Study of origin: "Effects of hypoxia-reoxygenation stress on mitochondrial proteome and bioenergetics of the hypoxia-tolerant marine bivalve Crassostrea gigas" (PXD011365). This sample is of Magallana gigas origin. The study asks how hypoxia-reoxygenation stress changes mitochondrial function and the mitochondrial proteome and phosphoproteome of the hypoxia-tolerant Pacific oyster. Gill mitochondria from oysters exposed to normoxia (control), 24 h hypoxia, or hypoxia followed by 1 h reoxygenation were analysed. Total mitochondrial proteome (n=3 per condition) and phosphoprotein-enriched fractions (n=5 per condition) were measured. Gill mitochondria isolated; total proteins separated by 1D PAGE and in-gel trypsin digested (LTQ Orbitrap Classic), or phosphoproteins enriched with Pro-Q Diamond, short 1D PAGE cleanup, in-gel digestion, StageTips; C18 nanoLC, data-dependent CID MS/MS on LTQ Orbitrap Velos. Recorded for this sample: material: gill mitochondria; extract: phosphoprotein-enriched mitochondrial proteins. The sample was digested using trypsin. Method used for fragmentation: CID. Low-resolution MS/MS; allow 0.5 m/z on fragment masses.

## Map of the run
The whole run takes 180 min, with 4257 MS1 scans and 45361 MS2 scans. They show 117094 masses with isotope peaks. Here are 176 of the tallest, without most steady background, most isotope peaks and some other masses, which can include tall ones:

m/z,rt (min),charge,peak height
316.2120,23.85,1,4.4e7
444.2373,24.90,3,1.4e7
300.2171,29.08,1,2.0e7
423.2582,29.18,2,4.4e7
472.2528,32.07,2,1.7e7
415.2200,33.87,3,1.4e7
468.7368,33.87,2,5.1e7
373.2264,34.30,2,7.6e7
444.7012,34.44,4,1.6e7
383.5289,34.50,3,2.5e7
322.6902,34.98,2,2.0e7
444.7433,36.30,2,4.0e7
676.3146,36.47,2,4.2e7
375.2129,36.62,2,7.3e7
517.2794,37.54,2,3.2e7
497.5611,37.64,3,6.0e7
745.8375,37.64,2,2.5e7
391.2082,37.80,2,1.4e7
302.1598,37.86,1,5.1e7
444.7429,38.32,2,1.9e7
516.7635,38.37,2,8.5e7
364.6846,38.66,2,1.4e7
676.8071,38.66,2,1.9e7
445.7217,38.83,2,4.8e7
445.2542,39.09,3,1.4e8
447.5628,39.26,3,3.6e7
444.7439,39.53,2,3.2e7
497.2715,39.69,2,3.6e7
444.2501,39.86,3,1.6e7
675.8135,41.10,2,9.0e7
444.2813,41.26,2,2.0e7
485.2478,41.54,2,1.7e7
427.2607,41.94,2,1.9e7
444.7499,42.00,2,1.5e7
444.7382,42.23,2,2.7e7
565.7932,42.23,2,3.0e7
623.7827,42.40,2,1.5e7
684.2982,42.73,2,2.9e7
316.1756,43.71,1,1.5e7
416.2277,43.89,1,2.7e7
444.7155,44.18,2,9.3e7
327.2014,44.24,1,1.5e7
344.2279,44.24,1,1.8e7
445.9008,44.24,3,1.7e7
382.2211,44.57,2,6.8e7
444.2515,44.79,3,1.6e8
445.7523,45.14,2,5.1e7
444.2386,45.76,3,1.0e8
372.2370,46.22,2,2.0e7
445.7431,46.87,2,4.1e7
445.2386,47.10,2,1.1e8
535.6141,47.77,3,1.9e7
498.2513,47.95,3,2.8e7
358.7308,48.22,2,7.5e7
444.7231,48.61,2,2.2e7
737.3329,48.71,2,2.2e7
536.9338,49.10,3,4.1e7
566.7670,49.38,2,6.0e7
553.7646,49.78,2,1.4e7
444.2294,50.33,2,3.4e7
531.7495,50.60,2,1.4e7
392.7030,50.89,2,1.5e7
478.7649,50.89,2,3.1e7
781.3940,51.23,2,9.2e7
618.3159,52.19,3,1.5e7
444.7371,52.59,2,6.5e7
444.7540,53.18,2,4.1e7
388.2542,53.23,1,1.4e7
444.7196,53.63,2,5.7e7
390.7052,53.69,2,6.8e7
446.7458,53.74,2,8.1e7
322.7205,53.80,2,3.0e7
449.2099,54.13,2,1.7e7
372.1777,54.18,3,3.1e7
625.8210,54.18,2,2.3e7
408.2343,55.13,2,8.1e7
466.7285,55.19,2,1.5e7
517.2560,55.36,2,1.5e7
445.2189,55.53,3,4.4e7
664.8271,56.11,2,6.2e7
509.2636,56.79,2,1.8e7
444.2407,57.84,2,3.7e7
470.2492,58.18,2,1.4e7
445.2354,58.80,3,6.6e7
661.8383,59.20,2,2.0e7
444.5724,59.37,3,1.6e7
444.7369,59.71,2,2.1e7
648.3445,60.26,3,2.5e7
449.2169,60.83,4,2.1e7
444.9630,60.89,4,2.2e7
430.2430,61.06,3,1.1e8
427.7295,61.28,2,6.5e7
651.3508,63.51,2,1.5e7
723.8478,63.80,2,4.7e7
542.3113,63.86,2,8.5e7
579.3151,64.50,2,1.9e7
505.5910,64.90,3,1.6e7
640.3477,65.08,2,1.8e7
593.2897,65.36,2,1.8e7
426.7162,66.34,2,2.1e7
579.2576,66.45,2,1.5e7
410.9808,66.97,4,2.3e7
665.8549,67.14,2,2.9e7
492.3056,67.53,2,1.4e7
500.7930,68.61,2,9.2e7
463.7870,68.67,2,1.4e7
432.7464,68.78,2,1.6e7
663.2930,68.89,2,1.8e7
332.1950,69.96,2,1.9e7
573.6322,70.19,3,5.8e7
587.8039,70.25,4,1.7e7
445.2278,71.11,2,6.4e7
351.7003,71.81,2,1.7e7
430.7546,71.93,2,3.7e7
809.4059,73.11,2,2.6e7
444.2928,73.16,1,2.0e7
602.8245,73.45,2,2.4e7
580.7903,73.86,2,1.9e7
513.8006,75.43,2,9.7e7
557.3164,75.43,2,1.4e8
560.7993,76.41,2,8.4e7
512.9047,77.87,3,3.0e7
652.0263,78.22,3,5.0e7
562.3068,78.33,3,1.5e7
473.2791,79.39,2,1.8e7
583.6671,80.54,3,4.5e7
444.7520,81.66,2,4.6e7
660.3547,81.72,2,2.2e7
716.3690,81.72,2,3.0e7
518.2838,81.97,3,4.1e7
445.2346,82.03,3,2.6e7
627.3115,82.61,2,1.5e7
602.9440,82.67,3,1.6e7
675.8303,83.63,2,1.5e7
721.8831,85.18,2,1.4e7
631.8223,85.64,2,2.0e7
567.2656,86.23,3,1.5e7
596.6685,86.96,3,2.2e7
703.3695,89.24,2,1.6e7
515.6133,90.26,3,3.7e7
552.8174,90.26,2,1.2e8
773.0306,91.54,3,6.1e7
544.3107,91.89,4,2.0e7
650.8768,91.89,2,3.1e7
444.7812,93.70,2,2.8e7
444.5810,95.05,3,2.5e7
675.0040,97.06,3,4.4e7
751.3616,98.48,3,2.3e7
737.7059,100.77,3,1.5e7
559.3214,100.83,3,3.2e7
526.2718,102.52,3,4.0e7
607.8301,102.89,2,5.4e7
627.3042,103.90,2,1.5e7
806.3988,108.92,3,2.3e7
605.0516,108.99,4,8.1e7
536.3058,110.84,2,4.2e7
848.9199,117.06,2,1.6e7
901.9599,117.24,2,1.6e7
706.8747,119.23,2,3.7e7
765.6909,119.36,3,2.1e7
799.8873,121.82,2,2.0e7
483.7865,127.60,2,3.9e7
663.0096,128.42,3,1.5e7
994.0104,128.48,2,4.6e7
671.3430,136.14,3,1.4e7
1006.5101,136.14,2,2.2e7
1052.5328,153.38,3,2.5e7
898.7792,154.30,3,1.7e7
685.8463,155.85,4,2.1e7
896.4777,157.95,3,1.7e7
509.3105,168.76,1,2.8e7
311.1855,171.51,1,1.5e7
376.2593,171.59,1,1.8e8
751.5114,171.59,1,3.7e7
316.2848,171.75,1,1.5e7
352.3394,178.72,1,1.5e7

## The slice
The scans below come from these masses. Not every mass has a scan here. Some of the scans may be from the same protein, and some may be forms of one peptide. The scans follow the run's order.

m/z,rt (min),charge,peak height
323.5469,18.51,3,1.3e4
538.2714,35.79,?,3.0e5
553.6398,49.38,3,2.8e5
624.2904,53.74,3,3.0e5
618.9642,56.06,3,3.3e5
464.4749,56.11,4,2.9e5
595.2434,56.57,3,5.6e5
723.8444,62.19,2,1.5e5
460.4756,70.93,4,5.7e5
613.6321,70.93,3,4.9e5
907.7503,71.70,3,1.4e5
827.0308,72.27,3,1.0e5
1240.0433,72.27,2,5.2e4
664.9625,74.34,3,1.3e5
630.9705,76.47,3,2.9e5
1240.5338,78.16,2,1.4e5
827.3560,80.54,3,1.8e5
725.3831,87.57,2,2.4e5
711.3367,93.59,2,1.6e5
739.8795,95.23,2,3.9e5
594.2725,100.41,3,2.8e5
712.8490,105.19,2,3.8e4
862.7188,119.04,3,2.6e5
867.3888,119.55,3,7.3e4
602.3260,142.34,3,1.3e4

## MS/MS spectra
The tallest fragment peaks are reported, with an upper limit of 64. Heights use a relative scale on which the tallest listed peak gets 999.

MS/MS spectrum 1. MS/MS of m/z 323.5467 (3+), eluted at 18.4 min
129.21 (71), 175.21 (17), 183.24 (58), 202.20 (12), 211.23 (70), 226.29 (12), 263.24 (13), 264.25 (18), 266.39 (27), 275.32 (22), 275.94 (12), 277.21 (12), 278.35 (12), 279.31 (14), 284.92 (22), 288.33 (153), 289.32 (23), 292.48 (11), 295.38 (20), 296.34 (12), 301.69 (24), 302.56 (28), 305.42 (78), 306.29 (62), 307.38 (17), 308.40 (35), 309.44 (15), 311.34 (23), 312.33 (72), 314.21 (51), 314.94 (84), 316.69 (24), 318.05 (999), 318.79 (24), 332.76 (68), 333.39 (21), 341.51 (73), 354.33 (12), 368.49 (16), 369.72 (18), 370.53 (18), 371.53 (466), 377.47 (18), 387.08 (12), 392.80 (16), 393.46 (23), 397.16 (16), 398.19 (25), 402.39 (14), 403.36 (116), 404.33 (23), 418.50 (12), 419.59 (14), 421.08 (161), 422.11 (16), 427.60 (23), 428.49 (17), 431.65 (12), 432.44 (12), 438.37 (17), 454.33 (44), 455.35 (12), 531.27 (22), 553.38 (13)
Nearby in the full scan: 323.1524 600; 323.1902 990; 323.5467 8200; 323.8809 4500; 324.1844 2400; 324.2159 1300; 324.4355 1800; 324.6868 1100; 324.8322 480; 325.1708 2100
ID: KVPLKDLR
Match confidence: 95%
Peaks accounted for:
288.33: y(2)
371.53: y(6)++
403.36: y(3)
404.33: y(3) M+1
421.08: y(7)++
531.27: y(4)

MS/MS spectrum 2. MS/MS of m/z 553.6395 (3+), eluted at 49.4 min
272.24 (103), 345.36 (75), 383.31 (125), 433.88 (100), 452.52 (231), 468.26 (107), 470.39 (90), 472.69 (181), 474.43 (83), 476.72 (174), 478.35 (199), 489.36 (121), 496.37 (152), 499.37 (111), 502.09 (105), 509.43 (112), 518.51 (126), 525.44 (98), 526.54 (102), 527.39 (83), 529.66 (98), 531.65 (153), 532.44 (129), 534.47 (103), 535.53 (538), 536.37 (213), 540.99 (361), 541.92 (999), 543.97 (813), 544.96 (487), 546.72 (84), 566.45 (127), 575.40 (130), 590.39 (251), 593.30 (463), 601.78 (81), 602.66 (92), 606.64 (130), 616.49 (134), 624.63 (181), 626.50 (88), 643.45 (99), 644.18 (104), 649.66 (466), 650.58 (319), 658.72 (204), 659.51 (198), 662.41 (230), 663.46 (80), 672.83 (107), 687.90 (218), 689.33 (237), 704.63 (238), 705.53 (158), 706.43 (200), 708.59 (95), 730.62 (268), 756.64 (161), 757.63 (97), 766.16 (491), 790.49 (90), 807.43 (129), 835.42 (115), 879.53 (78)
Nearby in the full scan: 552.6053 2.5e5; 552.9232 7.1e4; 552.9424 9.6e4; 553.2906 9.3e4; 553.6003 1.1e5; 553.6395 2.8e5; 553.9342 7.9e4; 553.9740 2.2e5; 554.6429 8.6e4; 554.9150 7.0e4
ID: KADLAAADLTVTDARK
Match confidence: 99%
Peaks accounted for:
345.36: y(6)++
452.52: y(8)++
489.36: y(4)
499.37: b(5)
535.53: b(11)++
590.39: y(5)
616.49: y(12)++
643.45: b(13)++
672.83: y(13)++
689.33: y(6)
730.62: y(14)++
766.16: y(15)++
790.49: y(7)

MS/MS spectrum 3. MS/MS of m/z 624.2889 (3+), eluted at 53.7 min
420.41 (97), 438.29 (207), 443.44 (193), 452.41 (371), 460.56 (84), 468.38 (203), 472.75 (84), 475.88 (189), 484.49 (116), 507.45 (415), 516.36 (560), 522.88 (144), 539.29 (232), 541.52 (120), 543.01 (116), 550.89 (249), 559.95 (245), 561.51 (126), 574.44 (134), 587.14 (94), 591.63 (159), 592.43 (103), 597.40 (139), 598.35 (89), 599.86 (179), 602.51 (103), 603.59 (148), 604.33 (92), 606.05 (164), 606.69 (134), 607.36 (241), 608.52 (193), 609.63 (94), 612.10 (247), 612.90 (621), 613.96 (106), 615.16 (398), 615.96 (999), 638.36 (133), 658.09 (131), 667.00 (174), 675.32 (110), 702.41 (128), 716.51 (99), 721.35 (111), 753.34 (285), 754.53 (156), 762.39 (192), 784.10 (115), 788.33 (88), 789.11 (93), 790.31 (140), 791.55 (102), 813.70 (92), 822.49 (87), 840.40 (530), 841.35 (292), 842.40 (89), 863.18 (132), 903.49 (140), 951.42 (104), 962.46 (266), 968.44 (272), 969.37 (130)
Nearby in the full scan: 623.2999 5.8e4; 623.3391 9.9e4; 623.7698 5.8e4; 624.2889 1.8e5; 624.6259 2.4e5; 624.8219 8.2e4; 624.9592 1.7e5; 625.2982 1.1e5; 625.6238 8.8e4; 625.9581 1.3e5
ID: TFHQM[Oxidation]ELQSDVAYGTK
Match confidence: 90%
Peaks accounted for:
452.41: b(7)++
507.45: b(8)-H2O++
516.36: b(8)++
539.29: y(5)
541.52: y(10)++
559.95: b(9)++
606.05: y(11)++
638.36: y(6)
667.00: b(11)++
702.41: b(12)++
753.34: y(7)
754.53: y(7) M+1
784.10: b(13)++
790.31: b(6)
840.40: y(8)
841.35: y(8) M+1
903.49: b(7)
968.44: y(9)
969.37: y(9) M+1

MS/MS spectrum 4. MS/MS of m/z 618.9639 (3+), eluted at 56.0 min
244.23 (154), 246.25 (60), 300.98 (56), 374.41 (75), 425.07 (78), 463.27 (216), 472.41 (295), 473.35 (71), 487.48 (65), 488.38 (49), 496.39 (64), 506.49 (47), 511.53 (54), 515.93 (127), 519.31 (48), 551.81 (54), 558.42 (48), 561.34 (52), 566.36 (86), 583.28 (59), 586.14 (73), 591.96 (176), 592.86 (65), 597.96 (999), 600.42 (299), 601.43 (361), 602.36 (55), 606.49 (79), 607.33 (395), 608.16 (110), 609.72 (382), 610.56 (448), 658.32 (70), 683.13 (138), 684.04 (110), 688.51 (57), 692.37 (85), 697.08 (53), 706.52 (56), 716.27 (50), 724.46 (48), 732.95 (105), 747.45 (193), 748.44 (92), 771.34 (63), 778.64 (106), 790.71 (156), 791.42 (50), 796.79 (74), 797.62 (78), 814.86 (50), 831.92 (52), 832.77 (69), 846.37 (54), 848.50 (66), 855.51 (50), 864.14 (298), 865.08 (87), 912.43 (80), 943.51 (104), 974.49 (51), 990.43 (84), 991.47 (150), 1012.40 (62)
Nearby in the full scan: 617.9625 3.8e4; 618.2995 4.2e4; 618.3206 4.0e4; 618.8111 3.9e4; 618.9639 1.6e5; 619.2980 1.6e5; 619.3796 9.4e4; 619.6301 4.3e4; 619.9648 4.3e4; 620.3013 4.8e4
ID: KM[Oxidation]DVSFTSPVFHSSNR
Match confidence: 99%
Peaks accounted for:
463.27: y(4)
472.41: y(8)++
515.93: y(9)++
566.36: y(10)++
583.28: y(5)-NH3
600.42: y(5)
697.08: b(12)++
724.46: b(6)
732.95: y(13)++
747.45: y(6)
748.44: y(6) M+1
790.71: y(14)++
846.37: y(7)
864.14: y(15)++
912.43: b(8)
943.51: y(8)
991.47: b(9)-H2O

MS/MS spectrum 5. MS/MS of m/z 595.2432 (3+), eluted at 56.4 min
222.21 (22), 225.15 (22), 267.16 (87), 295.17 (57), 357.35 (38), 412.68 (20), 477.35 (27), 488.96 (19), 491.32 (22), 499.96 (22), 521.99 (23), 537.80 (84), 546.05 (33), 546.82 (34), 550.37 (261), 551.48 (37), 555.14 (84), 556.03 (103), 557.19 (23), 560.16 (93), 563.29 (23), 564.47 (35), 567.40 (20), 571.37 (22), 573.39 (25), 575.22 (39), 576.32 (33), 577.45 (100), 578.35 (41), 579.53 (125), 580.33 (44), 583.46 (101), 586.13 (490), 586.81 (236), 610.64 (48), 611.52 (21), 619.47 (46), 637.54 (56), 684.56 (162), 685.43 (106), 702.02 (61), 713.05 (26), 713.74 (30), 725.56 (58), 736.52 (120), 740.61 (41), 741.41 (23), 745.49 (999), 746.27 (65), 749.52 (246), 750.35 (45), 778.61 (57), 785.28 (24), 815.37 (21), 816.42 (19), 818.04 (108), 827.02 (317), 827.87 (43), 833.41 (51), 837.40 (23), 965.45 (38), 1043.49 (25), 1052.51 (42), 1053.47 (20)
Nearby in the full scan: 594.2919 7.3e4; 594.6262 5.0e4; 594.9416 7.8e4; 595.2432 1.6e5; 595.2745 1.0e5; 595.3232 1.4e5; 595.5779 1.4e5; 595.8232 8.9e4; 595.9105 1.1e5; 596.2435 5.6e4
ID: MYSEDDRFNC[Carbamidomethyl]YQR
Match confidence: 99%
Peaks accounted for:
267.16: a(2)
295.17: b(2)
579.53: y(8)++ or b(9)++
702.02: y(10)++
736.52: y(11)-H2O++
745.49: y(11)++
818.04: y(12)-H2O++
827.02: y(12)++
1043.49: y(7)

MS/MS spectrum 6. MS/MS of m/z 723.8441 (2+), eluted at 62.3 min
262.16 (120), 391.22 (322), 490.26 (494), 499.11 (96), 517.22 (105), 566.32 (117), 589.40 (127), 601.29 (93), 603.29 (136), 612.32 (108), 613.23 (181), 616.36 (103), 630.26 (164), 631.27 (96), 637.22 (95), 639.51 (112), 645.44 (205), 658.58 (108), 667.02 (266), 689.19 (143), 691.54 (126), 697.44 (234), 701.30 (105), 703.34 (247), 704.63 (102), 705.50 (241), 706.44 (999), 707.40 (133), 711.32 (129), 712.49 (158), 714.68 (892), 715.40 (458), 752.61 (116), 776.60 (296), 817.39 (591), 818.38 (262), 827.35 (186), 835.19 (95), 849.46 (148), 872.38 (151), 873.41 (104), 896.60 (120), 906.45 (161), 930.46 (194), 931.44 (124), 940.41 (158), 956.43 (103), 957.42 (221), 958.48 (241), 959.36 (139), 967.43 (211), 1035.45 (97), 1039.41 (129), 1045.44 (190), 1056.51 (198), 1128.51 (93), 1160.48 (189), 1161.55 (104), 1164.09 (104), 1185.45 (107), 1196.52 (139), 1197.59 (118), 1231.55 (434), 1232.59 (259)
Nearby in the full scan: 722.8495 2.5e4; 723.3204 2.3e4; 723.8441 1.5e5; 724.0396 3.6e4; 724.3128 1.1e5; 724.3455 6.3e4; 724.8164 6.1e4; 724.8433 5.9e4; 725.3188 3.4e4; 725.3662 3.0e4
ID: SQADDINNVVESR
Match confidence: 99%
Peaks accounted for:
262.16: y(2)
391.22: y(3)
490.26: y(4)
499.11: b(5)-H2O
517.22: b(5)
589.40: y(5)
612.32: b(6)-H2O
613.23: b(6)-NH3
616.36: y(11)++
630.26: b(6)
703.34: y(6)
714.68: precursor-H2O++
817.39: y(7)
818.38: y(7) M+1
930.46: y(8)
931.44: y(8) M+1
940.41: b(9)-NH3
957.42: b(9)
1039.41: b(10)-NH3
1045.44: y(9)
1056.51: b(10)
1160.48: y(10)
1161.55: y(10) M+1
1185.45: b(11)
1231.55: y(11)
1232.59: y(11) M+1

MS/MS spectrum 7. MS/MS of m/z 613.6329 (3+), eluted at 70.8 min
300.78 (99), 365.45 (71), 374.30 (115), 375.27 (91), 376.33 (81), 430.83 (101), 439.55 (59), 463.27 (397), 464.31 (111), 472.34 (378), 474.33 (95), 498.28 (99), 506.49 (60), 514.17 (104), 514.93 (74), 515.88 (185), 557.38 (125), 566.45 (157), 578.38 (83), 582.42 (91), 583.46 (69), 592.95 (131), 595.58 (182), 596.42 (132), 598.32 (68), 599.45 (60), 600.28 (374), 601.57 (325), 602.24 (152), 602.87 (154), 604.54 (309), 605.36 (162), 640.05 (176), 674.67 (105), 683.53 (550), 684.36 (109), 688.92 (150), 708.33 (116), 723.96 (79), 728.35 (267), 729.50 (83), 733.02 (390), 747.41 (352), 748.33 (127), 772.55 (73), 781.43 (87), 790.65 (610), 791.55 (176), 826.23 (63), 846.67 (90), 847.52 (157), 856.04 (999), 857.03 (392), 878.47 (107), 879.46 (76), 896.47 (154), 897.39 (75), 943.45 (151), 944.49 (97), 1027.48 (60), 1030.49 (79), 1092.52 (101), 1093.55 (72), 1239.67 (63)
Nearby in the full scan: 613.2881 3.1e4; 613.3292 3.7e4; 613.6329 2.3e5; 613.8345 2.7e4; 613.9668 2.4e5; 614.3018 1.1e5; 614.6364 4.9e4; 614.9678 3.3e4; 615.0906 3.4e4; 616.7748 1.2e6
Relative to scan 4, this peptide measures about 15.99 Da lighter. Shared peaks include scan 4's y(5), y(6), y(8), y(8)++, y(9)++, y(10)++, y(13)++ and y(14)++. Moved by the same mass, divided by the ion's charge: that scan's b(6) to 708.33, b(8) to 896.47, b(12)++ to 688.92, y(15)++ to 856.04.
ID: KMDVSFTSPVFHSSNR
Match confidence: 99%
Peaks accounted for:
300.78: y(5)++
374.30: y(6)++
463.27: y(4)
464.31: y(4) M+1
472.34: y(8)++
474.33: b(4)
515.88: y(9)++
557.38: y(10)-H2O++
566.45: y(10)++
600.28: y(5)
640.05: y(11)++
683.53: y(12)++
688.92: b(12)++
708.33: b(6)
733.02: y(13)++
747.41: y(6)
748.33: y(6) M+1
781.43: a(7) or y(14)-H2O++
790.65: y(14)++
856.04: y(15)++
878.47: b(8)-H2O
896.47: b(8)
897.39: b(8) M+1
943.45: y(8)
944.49: y(8) M+1
1030.49: y(9)
1092.52: b(10)
1093.55: b(10) M+1
1239.67: b(11)

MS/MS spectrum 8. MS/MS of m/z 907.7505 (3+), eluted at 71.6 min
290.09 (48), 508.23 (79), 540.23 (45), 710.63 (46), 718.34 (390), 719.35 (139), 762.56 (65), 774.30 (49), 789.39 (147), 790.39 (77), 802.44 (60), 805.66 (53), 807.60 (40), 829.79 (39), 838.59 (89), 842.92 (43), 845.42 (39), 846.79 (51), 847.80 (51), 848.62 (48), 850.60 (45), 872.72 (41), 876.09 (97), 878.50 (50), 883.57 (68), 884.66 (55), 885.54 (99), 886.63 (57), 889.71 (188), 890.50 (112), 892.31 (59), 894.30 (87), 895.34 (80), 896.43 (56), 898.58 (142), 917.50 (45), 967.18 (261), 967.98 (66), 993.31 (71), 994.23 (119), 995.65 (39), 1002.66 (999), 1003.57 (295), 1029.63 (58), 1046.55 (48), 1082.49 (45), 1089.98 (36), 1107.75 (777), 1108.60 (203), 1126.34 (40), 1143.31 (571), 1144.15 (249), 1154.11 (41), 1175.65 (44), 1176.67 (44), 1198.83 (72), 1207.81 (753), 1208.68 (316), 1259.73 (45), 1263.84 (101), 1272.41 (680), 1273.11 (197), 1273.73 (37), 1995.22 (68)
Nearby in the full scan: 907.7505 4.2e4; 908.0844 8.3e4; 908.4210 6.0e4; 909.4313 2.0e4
ID: LKTTNGDN[Deamidated]ALTEGTEEEKAPIAEEC[Carbamidomethyl]
Match confidence: 50%
Alternative assignments: LKTTN[Deamidated]GDNALTEGTEEEKAPIAEEC[Carbamidomethyl] (45%)
Peaks accounted for (first sequence):
290.09: y(2)-H2O
508.23: y(4)
540.23: b(5)-H2O
718.34: y(6)
719.35: y(6) M+1
762.56: b(22)+++
789.39: y(7)
790.39: y(7) M+1
838.59: b(16)++
845.42: b(8)
846.79: y(15)++
898.58: b(9)-H2O
917.50: y(8)
967.18: b(18)++
1002.66: b(19)++
1029.63: b(10)
1046.55: y(9)
1082.49: y(20)++
1107.75: b(21)++
1143.31: b(22)++
1175.65: y(10)
1198.83: b(23)-H2O++
1207.81: b(23)++
1259.73: b(12)
1272.41: b(24)++

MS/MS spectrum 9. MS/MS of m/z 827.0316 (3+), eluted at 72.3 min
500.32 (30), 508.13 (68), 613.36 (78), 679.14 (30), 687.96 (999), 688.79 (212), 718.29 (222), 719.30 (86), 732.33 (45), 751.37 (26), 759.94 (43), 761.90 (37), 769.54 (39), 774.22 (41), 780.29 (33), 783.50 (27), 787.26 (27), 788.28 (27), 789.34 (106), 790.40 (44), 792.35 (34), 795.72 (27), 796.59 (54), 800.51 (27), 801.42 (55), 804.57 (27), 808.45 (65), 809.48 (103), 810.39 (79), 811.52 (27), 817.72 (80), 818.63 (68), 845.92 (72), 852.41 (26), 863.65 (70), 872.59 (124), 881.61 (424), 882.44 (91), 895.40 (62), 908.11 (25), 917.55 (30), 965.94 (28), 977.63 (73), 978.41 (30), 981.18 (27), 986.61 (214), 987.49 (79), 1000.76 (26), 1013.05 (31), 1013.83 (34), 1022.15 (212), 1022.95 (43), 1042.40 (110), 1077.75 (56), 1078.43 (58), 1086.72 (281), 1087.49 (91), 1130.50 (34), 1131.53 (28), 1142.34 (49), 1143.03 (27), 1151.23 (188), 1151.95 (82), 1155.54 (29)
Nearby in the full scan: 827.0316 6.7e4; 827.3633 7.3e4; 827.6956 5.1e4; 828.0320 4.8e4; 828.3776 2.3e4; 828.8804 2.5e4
ID: TTNGDNALTEGTEEEKAPIAEEC[Carbamidomethyl]
Match confidence: 90%
Peaks accounted for:
508.13: y(4)
718.29: y(6)
719.30: y(6) M+1
789.34: y(7)
790.40: y(7) M+1
872.59: b(17)-H2O++
881.61: b(17)++
917.55: y(8)
986.61: b(19)++
1022.15: b(20)++
1086.72: b(21)++
1151.23: b(22)++

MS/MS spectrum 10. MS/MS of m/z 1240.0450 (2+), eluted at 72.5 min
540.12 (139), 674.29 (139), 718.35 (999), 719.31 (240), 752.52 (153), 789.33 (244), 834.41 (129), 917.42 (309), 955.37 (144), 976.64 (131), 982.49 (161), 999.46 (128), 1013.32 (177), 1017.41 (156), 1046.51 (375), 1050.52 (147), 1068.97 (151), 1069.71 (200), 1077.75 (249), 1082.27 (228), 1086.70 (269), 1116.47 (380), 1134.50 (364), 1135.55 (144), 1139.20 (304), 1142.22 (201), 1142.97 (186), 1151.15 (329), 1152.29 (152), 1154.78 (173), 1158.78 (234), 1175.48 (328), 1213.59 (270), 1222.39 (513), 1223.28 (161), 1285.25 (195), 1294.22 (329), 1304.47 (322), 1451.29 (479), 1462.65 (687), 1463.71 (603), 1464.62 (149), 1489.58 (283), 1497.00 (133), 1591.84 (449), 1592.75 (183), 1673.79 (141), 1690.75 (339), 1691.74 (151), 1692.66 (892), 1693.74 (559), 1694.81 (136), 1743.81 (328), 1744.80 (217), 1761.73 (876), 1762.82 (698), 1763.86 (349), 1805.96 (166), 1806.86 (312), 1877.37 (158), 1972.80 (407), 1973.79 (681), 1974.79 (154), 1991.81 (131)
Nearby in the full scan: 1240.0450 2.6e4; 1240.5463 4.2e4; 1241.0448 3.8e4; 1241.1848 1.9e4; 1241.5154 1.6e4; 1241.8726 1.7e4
The same neutral mass as scan 9, in a different charge state and at about the same time. Shared peaks include that scan's b(21)++, b(22)++, y(6), y(7) and y(8).
ID: TTNGDNALTEGTEEEKAPIAEEC[Carbamidomethyl]
Match confidence: 99%
Peaks accounted for:
674.29: b(7)
718.35: y(6)
719.31: y(6) M+1
789.33: y(7)
917.42: y(8)
999.46: b(10)-H2O
1017.41: b(10)
1046.51: y(9)
1082.27: y(20)++
1086.70: b(21)++
1139.20: y(21)++
1151.15: b(22)++
1175.48: y(10) or b(12)
1304.47: y(11)
1462.65: y(13)
1463.71: y(13) M+1
1591.84: y(14)
1592.75: y(14) M+1
1690.75: b(16)
1691.74: b(16) M+1
1692.66: y(15)
1693.74: y(15) M+1
1761.73: b(17)
1762.82: b(17) M+1
1805.96: y(16)

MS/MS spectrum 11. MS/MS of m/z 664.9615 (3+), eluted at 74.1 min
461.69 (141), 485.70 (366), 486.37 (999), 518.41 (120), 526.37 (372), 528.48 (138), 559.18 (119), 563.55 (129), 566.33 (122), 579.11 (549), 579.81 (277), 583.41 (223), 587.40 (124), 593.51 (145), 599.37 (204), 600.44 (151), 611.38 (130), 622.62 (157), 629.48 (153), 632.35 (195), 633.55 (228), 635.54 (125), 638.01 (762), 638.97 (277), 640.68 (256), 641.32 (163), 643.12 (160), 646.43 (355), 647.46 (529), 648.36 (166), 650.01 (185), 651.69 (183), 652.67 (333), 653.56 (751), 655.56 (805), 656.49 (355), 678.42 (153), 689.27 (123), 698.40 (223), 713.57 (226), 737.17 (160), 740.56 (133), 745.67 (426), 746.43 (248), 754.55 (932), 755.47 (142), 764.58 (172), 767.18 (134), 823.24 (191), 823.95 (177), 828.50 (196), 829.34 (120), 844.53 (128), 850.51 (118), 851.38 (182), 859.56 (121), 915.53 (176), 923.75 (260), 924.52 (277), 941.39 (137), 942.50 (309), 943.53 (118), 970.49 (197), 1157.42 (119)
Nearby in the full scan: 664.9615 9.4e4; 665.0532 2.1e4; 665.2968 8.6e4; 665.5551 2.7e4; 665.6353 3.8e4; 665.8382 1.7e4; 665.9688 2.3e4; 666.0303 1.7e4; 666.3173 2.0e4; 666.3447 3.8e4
ID: AFHYGDC[Carbamidomethyl]AENDNLPLEK
Match confidence: 99%
Peaks accounted for:
461.69: b(8)++
486.37: y(4)
526.37: b(9)++
583.41: b(10)++
599.37: y(5)
640.68: b(11)++
713.57: y(6)
754.55: b(13)++
828.50: y(7)
829.34: y(7) M+1
851.38: b(7)
859.56: b(15)++
942.50: y(8)
943.53: y(8) M+1

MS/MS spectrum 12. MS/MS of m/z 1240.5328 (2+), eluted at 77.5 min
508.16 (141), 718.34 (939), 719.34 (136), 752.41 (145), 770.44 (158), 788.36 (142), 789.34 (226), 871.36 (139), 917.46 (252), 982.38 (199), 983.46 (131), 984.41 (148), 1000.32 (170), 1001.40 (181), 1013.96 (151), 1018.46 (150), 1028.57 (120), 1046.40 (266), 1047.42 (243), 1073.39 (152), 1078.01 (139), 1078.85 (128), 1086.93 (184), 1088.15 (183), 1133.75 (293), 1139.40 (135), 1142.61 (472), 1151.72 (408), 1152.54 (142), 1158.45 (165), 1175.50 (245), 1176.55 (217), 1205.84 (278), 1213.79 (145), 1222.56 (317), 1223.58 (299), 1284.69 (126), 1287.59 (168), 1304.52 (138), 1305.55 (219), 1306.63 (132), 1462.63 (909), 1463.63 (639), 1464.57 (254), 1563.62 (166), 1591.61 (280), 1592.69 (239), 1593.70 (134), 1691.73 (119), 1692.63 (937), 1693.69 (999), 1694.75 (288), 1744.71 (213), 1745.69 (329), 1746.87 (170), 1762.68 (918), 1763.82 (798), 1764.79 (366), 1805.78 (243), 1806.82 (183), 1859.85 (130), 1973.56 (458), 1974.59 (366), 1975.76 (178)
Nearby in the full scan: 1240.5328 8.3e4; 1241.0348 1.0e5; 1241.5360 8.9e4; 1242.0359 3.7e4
Compared with scan 10, this peptide measures about 0.98 Da heavier. Recurring here: that scan's y(8), y(9), y(11), y(13), y(14), y(15), y(16) and y(21)++.
ID: TTN[Deamidated]GDNALTEGTEEEKAPIAEEC[Carbamidomethyl]
Match confidence: 80%
Alternative assignments: TTNGDN[Deamidated]ALTEGTEEEKAPIAEEC[Carbamidomethyl] (15%)
Peaks accounted for (first sequence):
508.16: y(4)
718.34: y(6)
719.34: y(6) M+1
770.44: b(8)-H2O
788.36: b(8)
789.34: y(7)
871.36: b(9)-H2O
917.46: y(8)
1000.32: b(10)-H2O
1001.40: b(10)-NH3
1018.46: b(10)
1046.40: y(9)
1086.93: b(21)++
1139.40: y(21)++
1151.72: b(22)++
1158.45: b(12)-H2O or y(10)-NH3
1175.50: y(10)
1287.59: b(13)-H2O or y(11)-NH3
1304.52: y(11)
1305.55: b(13)
1306.63: b(13) M+1
1462.63: y(13)
1463.63: y(13) M+1
1563.62: b(15)
1591.61: y(14)
1592.69: y(14) M+1
1691.73: b(16)
1692.63: y(15)
1693.69: y(15) M+1
1744.71: b(17)-H2O
1745.69: b(17)-NH3
1746.87: b(17)-NH3 M+1
1762.68: b(17)
1763.82: b(17) M+1
1805.78: y(16)
1806.82: y(16) M+1
1859.85: b(18)

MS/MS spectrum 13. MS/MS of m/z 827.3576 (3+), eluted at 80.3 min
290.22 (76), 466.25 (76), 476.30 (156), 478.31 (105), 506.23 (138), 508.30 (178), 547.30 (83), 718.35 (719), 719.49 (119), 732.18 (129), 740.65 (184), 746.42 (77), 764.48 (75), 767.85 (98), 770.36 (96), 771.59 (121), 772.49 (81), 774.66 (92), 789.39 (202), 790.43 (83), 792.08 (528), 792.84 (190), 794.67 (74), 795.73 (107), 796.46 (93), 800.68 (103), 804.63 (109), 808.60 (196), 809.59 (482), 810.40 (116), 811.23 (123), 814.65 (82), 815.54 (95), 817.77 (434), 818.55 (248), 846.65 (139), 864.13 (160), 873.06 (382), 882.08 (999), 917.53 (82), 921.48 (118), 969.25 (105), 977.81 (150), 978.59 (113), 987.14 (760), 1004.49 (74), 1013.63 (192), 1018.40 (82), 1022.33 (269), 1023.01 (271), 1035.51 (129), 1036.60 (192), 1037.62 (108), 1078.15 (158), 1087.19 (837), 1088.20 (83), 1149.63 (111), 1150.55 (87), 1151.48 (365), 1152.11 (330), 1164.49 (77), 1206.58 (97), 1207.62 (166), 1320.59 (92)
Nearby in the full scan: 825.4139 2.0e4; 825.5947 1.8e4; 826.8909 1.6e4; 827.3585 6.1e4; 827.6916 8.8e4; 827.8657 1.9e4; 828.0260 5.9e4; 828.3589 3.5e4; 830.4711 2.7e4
Relative to scan 10, this peptide measures about 0.98 Da heavier. Recurring here: that scan's b(21)++, b(22)++, y(6), y(7) and y(8).
ID: TTN[Deamidated]GDNALTEGTEEEKAPIAEEC[Carbamidomethyl]
Match confidence: 75%
Alternative assignments: TTNGDN[Deamidated]ALTEGTEEEKAPIAEEC[Carbamidomethyl] (15%)
Peaks accounted for (first sequence):
508.30: y(4)
718.35: y(6)
719.49: y(6) M+1
732.18: y(13)++
770.36: b(8)-H2O
789.39: y(7)
790.43: y(7) M+1
796.46: y(14)++
846.65: b(16)++
873.06: b(17)-H2O++
882.08: b(17)++
917.53: y(8)
921.48: b(18)-H2O++
987.14: b(19)++
1013.63: b(20)-H2O++
1018.40: b(10)
1078.15: b(21)-H2O++
1087.19: b(21)++
1151.48: b(22)++

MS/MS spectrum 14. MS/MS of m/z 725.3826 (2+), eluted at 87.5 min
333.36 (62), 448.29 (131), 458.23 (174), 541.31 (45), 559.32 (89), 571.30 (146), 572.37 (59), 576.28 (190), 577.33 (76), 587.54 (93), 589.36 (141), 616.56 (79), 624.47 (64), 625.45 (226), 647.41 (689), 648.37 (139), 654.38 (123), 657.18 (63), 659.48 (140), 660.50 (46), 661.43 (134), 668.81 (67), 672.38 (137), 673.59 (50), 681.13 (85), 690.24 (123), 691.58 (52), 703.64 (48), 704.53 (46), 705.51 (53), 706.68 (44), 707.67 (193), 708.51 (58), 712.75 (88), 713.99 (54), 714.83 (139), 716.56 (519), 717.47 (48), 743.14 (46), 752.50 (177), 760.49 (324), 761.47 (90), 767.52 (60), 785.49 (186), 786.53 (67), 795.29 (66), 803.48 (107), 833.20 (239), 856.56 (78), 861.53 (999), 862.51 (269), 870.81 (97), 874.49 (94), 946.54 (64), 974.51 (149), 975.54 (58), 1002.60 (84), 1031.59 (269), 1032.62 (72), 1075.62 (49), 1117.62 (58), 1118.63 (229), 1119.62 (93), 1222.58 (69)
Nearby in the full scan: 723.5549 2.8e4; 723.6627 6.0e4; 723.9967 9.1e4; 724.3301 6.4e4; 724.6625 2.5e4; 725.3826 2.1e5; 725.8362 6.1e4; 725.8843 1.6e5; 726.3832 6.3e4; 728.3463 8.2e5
ID: LSMSGITIAQDSVK
Match confidence: 99%
Peaks accounted for:
333.36: y(3)
448.29: y(4)
458.23: b(5)-H2O
559.32: y(5)-NH3
571.30: b(6)-H2O
572.37: b(6)-H2O M+1
576.28: y(5)
577.33: y(5) M+1
589.36: b(6)
625.45: y(12)++
647.41: y(6)
648.37: y(6) M+1
668.81: y(13)++
672.38: b(7)-H2O
690.24: b(7)
716.56: precursor-H2O++
760.49: y(7)
761.47: y(7) M+1
785.49: b(8)-H2O
786.53: b(8)-H2O M+1
803.48: b(8)
856.56: b(9)-H2O
861.53: y(8)
862.51: y(8) M+1
874.49: b(9)
974.51: y(9)
975.54: y(9) M+1
1002.60: b(10)
1031.59: y(10)
1032.62: y(10) M+1
1117.62: b(11)
1118.63: y(11)
1119.62: y(11) M+1

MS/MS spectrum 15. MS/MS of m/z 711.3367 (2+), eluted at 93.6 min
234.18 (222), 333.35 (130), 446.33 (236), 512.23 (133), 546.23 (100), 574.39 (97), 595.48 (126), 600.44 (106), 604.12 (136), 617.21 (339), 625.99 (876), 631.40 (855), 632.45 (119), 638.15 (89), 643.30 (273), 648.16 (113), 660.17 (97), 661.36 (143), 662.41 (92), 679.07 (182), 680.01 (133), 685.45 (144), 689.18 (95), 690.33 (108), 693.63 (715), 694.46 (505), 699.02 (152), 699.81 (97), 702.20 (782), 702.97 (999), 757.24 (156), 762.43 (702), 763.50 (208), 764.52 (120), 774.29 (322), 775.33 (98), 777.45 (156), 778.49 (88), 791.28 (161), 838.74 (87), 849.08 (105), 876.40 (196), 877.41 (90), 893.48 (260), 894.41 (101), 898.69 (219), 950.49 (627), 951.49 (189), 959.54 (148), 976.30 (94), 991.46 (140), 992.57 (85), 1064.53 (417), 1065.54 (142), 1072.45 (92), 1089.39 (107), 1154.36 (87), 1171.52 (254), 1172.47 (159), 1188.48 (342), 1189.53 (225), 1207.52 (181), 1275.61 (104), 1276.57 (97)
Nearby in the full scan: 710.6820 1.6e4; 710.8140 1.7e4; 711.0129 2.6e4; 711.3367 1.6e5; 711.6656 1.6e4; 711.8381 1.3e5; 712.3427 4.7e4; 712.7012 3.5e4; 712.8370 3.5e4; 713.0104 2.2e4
ID: GNWNGMMGQLVSK
Match confidence: 99%
Peaks accounted for:
234.18: y(2)
333.35: y(3)
446.33: y(4)
512.23: b(5)-NH3
574.39: y(5)
625.99: y(11)++
631.40: y(6)
632.45: y(6) M+1
643.30: b(6)-NH3
660.17: b(6)
702.20: precursor-H2O++
762.43: y(7)
763.50: y(7) M+1
774.29: b(7)-NH3
775.33: b(7)-NH3 M+1
791.28: b(7)
876.40: y(8)-NH3
877.41: y(8)-NH3 M+1
893.48: y(8)
894.41: y(8) M+1
950.49: y(9)
951.49: y(9) M+1
976.30: b(9)
1064.53: y(10)
1065.54: y(10) M+1
1072.45: b(10)-NH3
1089.39: b(10)
1171.52: b(11)-NH3
1172.47: b(11)-NH3 M+1
1188.48: b(11)
1189.53: b(11) M+1
1275.61: b(12)
1276.57: b(12) M+1

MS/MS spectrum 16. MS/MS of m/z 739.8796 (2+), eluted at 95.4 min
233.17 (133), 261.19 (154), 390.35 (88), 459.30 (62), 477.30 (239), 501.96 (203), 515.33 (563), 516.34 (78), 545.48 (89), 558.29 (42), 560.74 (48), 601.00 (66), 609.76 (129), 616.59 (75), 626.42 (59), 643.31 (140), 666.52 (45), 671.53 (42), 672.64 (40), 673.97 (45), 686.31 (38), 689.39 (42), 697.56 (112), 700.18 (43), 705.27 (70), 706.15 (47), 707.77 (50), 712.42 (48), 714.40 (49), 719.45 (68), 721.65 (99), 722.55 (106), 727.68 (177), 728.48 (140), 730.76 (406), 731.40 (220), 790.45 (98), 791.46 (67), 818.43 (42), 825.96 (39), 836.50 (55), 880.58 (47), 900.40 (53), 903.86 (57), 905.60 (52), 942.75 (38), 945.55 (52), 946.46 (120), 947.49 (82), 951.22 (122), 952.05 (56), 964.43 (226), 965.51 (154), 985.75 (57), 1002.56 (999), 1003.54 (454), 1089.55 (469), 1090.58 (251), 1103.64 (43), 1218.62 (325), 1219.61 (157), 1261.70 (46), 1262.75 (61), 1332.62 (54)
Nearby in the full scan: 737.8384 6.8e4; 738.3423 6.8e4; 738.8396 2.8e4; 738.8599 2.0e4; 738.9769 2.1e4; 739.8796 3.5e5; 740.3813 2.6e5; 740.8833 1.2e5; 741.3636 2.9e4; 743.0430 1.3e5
ID: FLESPDFQPSLAK
Match confidence: 99%
Peaks accounted for:
233.17: a(2)
261.19: b(2)
390.35: b(3)
459.30: b(4)-H2O
477.30: b(4)
501.96: y(9)++
515.33: y(5)
516.34: y(5) M+1
545.48: y(10)++
609.76: y(11)++
626.42: y(6)-NH3
643.31: y(6)
666.52: y(12)++
689.39: b(6)
730.76: precursor-H2O++
790.45: y(7)
818.43: b(7)-H2O
836.50: b(7)
905.60: y(8)
946.46: b(8)-H2O
947.49: b(8)-H2O M+1
964.43: b(8)
965.51: b(8) M+1
1002.56: y(9)
1003.54: y(9) M+1
1089.55: y(10)
1090.58: y(10) M+1
1218.62: y(11)
1219.61: y(11) M+1
1261.70: b(11)
1332.62: b(12)

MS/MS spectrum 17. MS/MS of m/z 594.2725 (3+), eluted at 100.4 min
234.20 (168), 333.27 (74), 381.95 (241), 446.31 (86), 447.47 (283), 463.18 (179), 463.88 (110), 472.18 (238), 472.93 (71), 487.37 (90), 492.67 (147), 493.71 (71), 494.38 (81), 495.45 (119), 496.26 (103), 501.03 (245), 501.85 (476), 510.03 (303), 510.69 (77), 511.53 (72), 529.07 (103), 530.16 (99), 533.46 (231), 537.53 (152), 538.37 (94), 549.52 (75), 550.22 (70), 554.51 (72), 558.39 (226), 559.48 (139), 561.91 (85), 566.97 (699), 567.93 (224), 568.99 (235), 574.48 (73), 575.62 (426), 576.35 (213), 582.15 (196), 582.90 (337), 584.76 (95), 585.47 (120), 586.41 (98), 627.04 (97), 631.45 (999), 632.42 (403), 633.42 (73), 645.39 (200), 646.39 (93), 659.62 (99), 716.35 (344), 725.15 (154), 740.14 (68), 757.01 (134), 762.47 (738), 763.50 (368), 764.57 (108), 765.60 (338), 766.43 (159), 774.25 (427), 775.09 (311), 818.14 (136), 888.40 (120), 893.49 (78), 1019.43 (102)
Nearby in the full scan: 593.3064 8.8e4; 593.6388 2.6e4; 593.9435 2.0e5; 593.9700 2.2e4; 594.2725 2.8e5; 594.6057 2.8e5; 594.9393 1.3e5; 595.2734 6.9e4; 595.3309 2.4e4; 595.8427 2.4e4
Against scan 15, the neutral mass is about 359.14 Da heavier. Recurring here: scan 15's y(2), y(3), y(4), y(5), y(6), y(7) and y(8). Moved by the same mass: that scan's b(6) to 1019.43 (b(9) here).
ID: DDKGNWN[Deamidated]GMMGQLVSK
Match confidence: 95%
Peaks accounted for:
234.20: y(2)
333.27: y(3)
381.95: y(7)++
446.31: y(4)
447.47: y(8)++
510.03: b(9)++
533.46: y(10)++
566.97: b(10)-H2O++
574.48: y(5)
575.62: b(10)++
631.45: y(6)
632.42: y(6) M+1
716.35: b(6)
725.15: b(13)++
762.47: y(7)
763.50: y(7) M+1
765.60: b(14)-H2O++
774.25: b(14)++
818.14: b(15)++
888.40: b(8)
893.49: y(8)
1019.43: b(9)

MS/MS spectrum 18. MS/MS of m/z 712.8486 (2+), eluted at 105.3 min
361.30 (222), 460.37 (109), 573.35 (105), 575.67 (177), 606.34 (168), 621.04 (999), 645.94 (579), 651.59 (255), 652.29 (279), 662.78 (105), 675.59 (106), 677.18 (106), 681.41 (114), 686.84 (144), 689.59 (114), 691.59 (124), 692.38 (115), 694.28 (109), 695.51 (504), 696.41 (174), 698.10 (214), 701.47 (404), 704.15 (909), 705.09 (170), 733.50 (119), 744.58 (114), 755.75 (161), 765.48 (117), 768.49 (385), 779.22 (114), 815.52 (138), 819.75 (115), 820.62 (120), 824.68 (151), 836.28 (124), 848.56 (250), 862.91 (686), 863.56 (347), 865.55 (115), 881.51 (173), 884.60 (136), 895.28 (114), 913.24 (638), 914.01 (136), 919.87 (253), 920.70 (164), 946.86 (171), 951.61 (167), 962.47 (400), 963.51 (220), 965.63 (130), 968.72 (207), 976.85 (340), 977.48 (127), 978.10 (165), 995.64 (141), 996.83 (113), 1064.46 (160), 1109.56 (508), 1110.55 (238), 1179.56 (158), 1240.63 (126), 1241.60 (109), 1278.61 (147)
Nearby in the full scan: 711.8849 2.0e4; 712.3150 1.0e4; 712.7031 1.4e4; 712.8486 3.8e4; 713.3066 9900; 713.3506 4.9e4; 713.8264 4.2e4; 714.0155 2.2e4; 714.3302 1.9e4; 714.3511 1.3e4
ID: ALMFNDC[Carbamidomethyl]IVDVK
Match confidence: 99%
Peaks accounted for:
361.30: y(3)
460.37: y(4)
573.35: y(5)
621.04: y(10)++
704.15: precursor-H2O++
733.50: y(6)
848.56: y(7)
962.47: y(8)
963.51: y(8) M+1
965.63: b(8)
1064.46: b(9)
1109.56: y(9)
1110.55: y(9) M+1
1179.56: b(10)
1240.63: y(10)
1241.60: y(10) M+1
1278.61: b(11)

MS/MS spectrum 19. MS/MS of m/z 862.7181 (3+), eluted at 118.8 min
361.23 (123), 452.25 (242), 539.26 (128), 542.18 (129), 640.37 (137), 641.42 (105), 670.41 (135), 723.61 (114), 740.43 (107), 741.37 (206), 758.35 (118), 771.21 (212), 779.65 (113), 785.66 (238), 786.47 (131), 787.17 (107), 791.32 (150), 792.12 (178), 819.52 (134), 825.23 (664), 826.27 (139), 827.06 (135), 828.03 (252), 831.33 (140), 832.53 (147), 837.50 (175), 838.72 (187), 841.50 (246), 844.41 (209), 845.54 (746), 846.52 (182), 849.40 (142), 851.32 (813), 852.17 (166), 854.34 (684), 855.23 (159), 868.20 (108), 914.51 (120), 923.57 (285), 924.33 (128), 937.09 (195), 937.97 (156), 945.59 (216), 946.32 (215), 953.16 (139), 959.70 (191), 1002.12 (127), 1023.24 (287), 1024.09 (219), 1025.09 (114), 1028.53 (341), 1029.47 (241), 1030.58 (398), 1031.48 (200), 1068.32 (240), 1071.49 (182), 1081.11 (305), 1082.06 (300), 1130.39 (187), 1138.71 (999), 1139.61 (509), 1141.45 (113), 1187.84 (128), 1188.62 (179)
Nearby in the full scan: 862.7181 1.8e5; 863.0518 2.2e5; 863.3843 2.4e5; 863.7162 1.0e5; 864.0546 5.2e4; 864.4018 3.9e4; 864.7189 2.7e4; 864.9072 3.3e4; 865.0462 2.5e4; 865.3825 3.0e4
ID: VDPTEQAIGC[Carbamidomethyl]SDATLC[Carbamidomethyl]SELSSSMK
Match confidence: 90%
Peaks accounted for:
452.25: y(4)
539.26: y(5)
542.18: b(5)
670.41: b(6)
723.61: b(14)++
741.37: b(7)
758.35: y(14)++
838.72: y(15)++
854.34: b(8)
855.23: b(8) M+1
923.57: y(17)++
1023.24: y(19)++
1028.53: y(9)
1029.47: y(9) M+1
1068.32: b(20)++
1071.49: b(10)
1141.45: y(10)

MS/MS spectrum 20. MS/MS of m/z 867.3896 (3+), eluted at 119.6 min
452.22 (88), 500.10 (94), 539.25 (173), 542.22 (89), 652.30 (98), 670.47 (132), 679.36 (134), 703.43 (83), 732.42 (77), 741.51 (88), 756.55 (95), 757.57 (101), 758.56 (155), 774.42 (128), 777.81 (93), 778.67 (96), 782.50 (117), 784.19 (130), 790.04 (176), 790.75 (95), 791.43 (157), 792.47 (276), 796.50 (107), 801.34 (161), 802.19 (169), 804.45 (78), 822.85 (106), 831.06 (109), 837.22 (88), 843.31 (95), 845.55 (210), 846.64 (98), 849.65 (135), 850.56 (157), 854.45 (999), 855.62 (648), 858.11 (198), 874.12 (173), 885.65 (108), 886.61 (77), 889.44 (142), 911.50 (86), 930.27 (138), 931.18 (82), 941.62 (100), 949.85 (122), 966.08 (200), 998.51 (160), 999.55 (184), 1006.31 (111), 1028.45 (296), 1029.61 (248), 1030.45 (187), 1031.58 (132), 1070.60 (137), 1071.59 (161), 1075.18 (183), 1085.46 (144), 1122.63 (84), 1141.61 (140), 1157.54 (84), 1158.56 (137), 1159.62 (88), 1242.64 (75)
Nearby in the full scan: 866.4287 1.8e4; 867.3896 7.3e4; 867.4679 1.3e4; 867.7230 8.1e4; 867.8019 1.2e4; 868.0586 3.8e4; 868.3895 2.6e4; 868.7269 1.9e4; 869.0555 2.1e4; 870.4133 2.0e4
Compared with scan 19, the neutral mass is about 14.01 Da heavier. Shared peaks include that scan's b(5), b(8), y(4), y(5), y(9), y(10) and y(14)++. Shifted by that mass, divided by the ion's charge: that scan's b(10) to 1085.46, b(20)++ to 1075.18, y(15)++ to 845.55.
ID: VDPTEQAIGC[Propionamide]SDATLC[Carbamidomethyl]SELSSSMK
Match confidence: 85%
Peaks accounted for:
452.22: y(4)
539.25: y(5)
542.22: b(5)
652.30: y(6) or b(6)-H2O
758.56: y(14)++
845.55: y(15)++
854.45: b(8)
855.62: b(8) M+1
874.12: y(16)++
911.50: b(9)
966.08: y(18)++ or b(18)-H2O++
1028.45: y(9)
1075.18: b(20)++
1085.46: b(10)
1141.61: y(10)
1242.64: y(11)

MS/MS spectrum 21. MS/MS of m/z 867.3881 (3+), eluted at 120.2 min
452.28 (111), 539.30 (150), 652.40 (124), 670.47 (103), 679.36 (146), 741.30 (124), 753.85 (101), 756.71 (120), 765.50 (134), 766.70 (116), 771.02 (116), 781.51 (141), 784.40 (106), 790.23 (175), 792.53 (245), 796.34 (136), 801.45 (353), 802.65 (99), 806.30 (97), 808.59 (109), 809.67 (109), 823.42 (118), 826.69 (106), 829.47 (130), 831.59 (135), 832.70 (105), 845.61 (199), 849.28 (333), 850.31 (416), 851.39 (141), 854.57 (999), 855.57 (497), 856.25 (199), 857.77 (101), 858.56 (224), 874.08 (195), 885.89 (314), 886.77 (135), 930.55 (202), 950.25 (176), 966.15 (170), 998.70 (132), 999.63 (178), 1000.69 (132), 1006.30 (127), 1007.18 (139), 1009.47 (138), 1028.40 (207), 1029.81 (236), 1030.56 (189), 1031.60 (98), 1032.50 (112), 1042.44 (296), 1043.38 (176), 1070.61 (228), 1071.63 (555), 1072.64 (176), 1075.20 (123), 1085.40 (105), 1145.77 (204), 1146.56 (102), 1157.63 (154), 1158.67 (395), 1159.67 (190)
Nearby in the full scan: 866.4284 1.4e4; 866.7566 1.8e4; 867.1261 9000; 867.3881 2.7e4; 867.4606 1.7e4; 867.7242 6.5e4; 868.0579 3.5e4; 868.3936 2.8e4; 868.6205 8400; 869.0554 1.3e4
Same precursor as scan 20. A modification may sit on another residue here, which would move the fragments between the two sites. The peaks in common include that scan's b(8), b(20)++, y(4), y(5), y(15)++ and y(16)++.
ID: VDPTEQAIGC[Carbamidomethyl]SDATLC[Propionamide]SELSSSMK
Match confidence: 70%
Peaks accounted for:
452.28: y(4)
539.30: y(5)
652.40: y(6) or b(6)-H2O
670.47: b(6)
765.50: y(14)++
781.51: y(7)
845.61: y(15)++
854.57: b(8)
855.57: b(8) M+1
874.08: y(16)++
930.55: y(17)++
966.15: y(18)++ or b(18)-H2O++
1042.44: y(9)
1043.38: y(9) M+1
1071.63: b(10)
1072.64: b(10) M+1
1075.20: b(20)++
1158.67: b(11)
1159.67: b(11) M+1

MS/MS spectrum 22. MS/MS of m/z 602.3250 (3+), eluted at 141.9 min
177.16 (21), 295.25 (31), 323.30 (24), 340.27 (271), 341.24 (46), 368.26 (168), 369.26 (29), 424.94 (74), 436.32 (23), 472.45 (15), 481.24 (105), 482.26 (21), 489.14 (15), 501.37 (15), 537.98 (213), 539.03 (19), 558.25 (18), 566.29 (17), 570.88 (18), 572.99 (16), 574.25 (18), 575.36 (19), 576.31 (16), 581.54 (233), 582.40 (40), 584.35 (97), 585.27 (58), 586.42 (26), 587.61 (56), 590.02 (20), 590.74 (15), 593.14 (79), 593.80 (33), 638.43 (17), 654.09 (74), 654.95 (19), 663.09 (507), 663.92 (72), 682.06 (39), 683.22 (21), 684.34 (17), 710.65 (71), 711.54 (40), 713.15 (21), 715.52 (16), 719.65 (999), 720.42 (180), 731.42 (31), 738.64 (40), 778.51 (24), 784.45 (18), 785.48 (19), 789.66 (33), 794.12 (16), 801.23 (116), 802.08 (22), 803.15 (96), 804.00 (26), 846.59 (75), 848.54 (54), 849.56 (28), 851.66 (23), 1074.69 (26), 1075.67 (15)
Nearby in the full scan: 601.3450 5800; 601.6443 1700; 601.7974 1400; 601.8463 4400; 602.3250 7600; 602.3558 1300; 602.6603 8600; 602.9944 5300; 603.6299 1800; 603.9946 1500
ID: unidentified

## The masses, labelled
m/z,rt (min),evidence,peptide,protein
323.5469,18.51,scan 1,KVPLKDLR,Uncharacterized protein (A0A8W8MMD0)
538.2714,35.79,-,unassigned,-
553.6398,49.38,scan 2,KADLAAADLTVTDARK,Uncharacterized protein (A0A8W8MMD0)
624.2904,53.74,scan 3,TFHQM[Oxidation]ELQSDVAYGTK,Uncharacterized protein (A0A8W8MMD0)
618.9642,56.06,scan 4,KM[Oxidation]DVSFTSPVFHSSNR,Uncharacterized protein (A0A8W8MMD0)
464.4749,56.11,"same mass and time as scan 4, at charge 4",KM[Oxidation]DVSFTSPVFHSSNR,Uncharacterized protein (A0A8W8MMD0)
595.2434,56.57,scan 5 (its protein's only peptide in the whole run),MYSEDDRFNC[Carbamidomethyl]YQR,"Glutathione S-transferase 3, mitochondrial (A0A8W8J9S6) (rests on one peptide)"
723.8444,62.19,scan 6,SQADDINNVVESR,Uncharacterized protein (A0A8W8K1U8)
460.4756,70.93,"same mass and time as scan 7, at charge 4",KMDVSFTSPVFHSSNR,Uncharacterized protein (A0A8W8MMD0)
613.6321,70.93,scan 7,KMDVSFTSPVFHSSNR,Uncharacterized protein (A0A8W8MMD0)
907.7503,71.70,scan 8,LKTTNGDN[Deamidated]ALTEGTEEEKAPIAEEC[Carbamidomethyl] (site uncertain),Uncharacterized protein (A0A8W8MMD0)
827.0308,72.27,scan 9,TTNGDNALTEGTEEEKAPIAEEC[Carbamidomethyl],Uncharacterized protein (A0A8W8MMD0)
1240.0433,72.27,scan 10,TTNGDNALTEGTEEEKAPIAEEC[Carbamidomethyl],Uncharacterized protein (A0A8W8MMD0)
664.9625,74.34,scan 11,AFHYGDC[Carbamidomethyl]AENDNLPLEK,ELMO domain-containing protein (A0A8W8JMF7)
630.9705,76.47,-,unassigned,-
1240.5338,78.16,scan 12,TTN[Deamidated]GDNALTEGTEEEKAPIAEEC[Carbamidomethyl] (site uncertain),Uncharacterized protein (A0A8W8MMD0)
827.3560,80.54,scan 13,TTN[Deamidated]GDNALTEGTEEEKAPIAEEC[Carbamidomethyl] (site uncertain),Uncharacterized protein (A0A8W8MMD0)
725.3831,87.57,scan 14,LSMSGITIAQDSVK,Leucine-rich repeat-containing protein 15 (A0A8W8NE73)
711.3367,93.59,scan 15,GNWNGMMGQLVSK,Uncharacterized protein (A0A8W8MMD0)
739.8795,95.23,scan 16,FLESPDFQPSLAK,Serine/threonine protein phosphatase 2A regulatory subunit (A0A8W8HV33)
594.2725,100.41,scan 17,DDKGNWN[Deamidated]GMMGQLVSK,Uncharacterized protein (A0A8W8MMD0)
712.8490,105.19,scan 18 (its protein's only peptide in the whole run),ALMFNDC[Carbamidomethyl]IVDVK,Phosphorylated adapter RNA export protein (K1QEF2) (rests on one peptide)
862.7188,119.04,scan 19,VDPTEQAIGC[Carbamidomethyl]SDATLC[Carbamidomethyl]SELSSSMK,Uncharacterized protein (A0A8W8MMD0)
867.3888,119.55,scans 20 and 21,VDPTEQAIGC[Propionamide]SDATLC[Carbamidomethyl]SELSSSMK,Uncharacterized protein (A0A8W8MMD0)
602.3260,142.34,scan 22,unassigned,-

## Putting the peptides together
- Scans 1, 2, 3, 4, 7, 8, 9, 10, 12, 13, 15, 17, 19 and 20: 9 peptides of Uncharacterized protein (A0A8W8MMD0, Magallana gigas). These scans cover residues 75-121, 255-270, 342-373 and 446-470 of its 470 residues. Scan 21 may belong here too.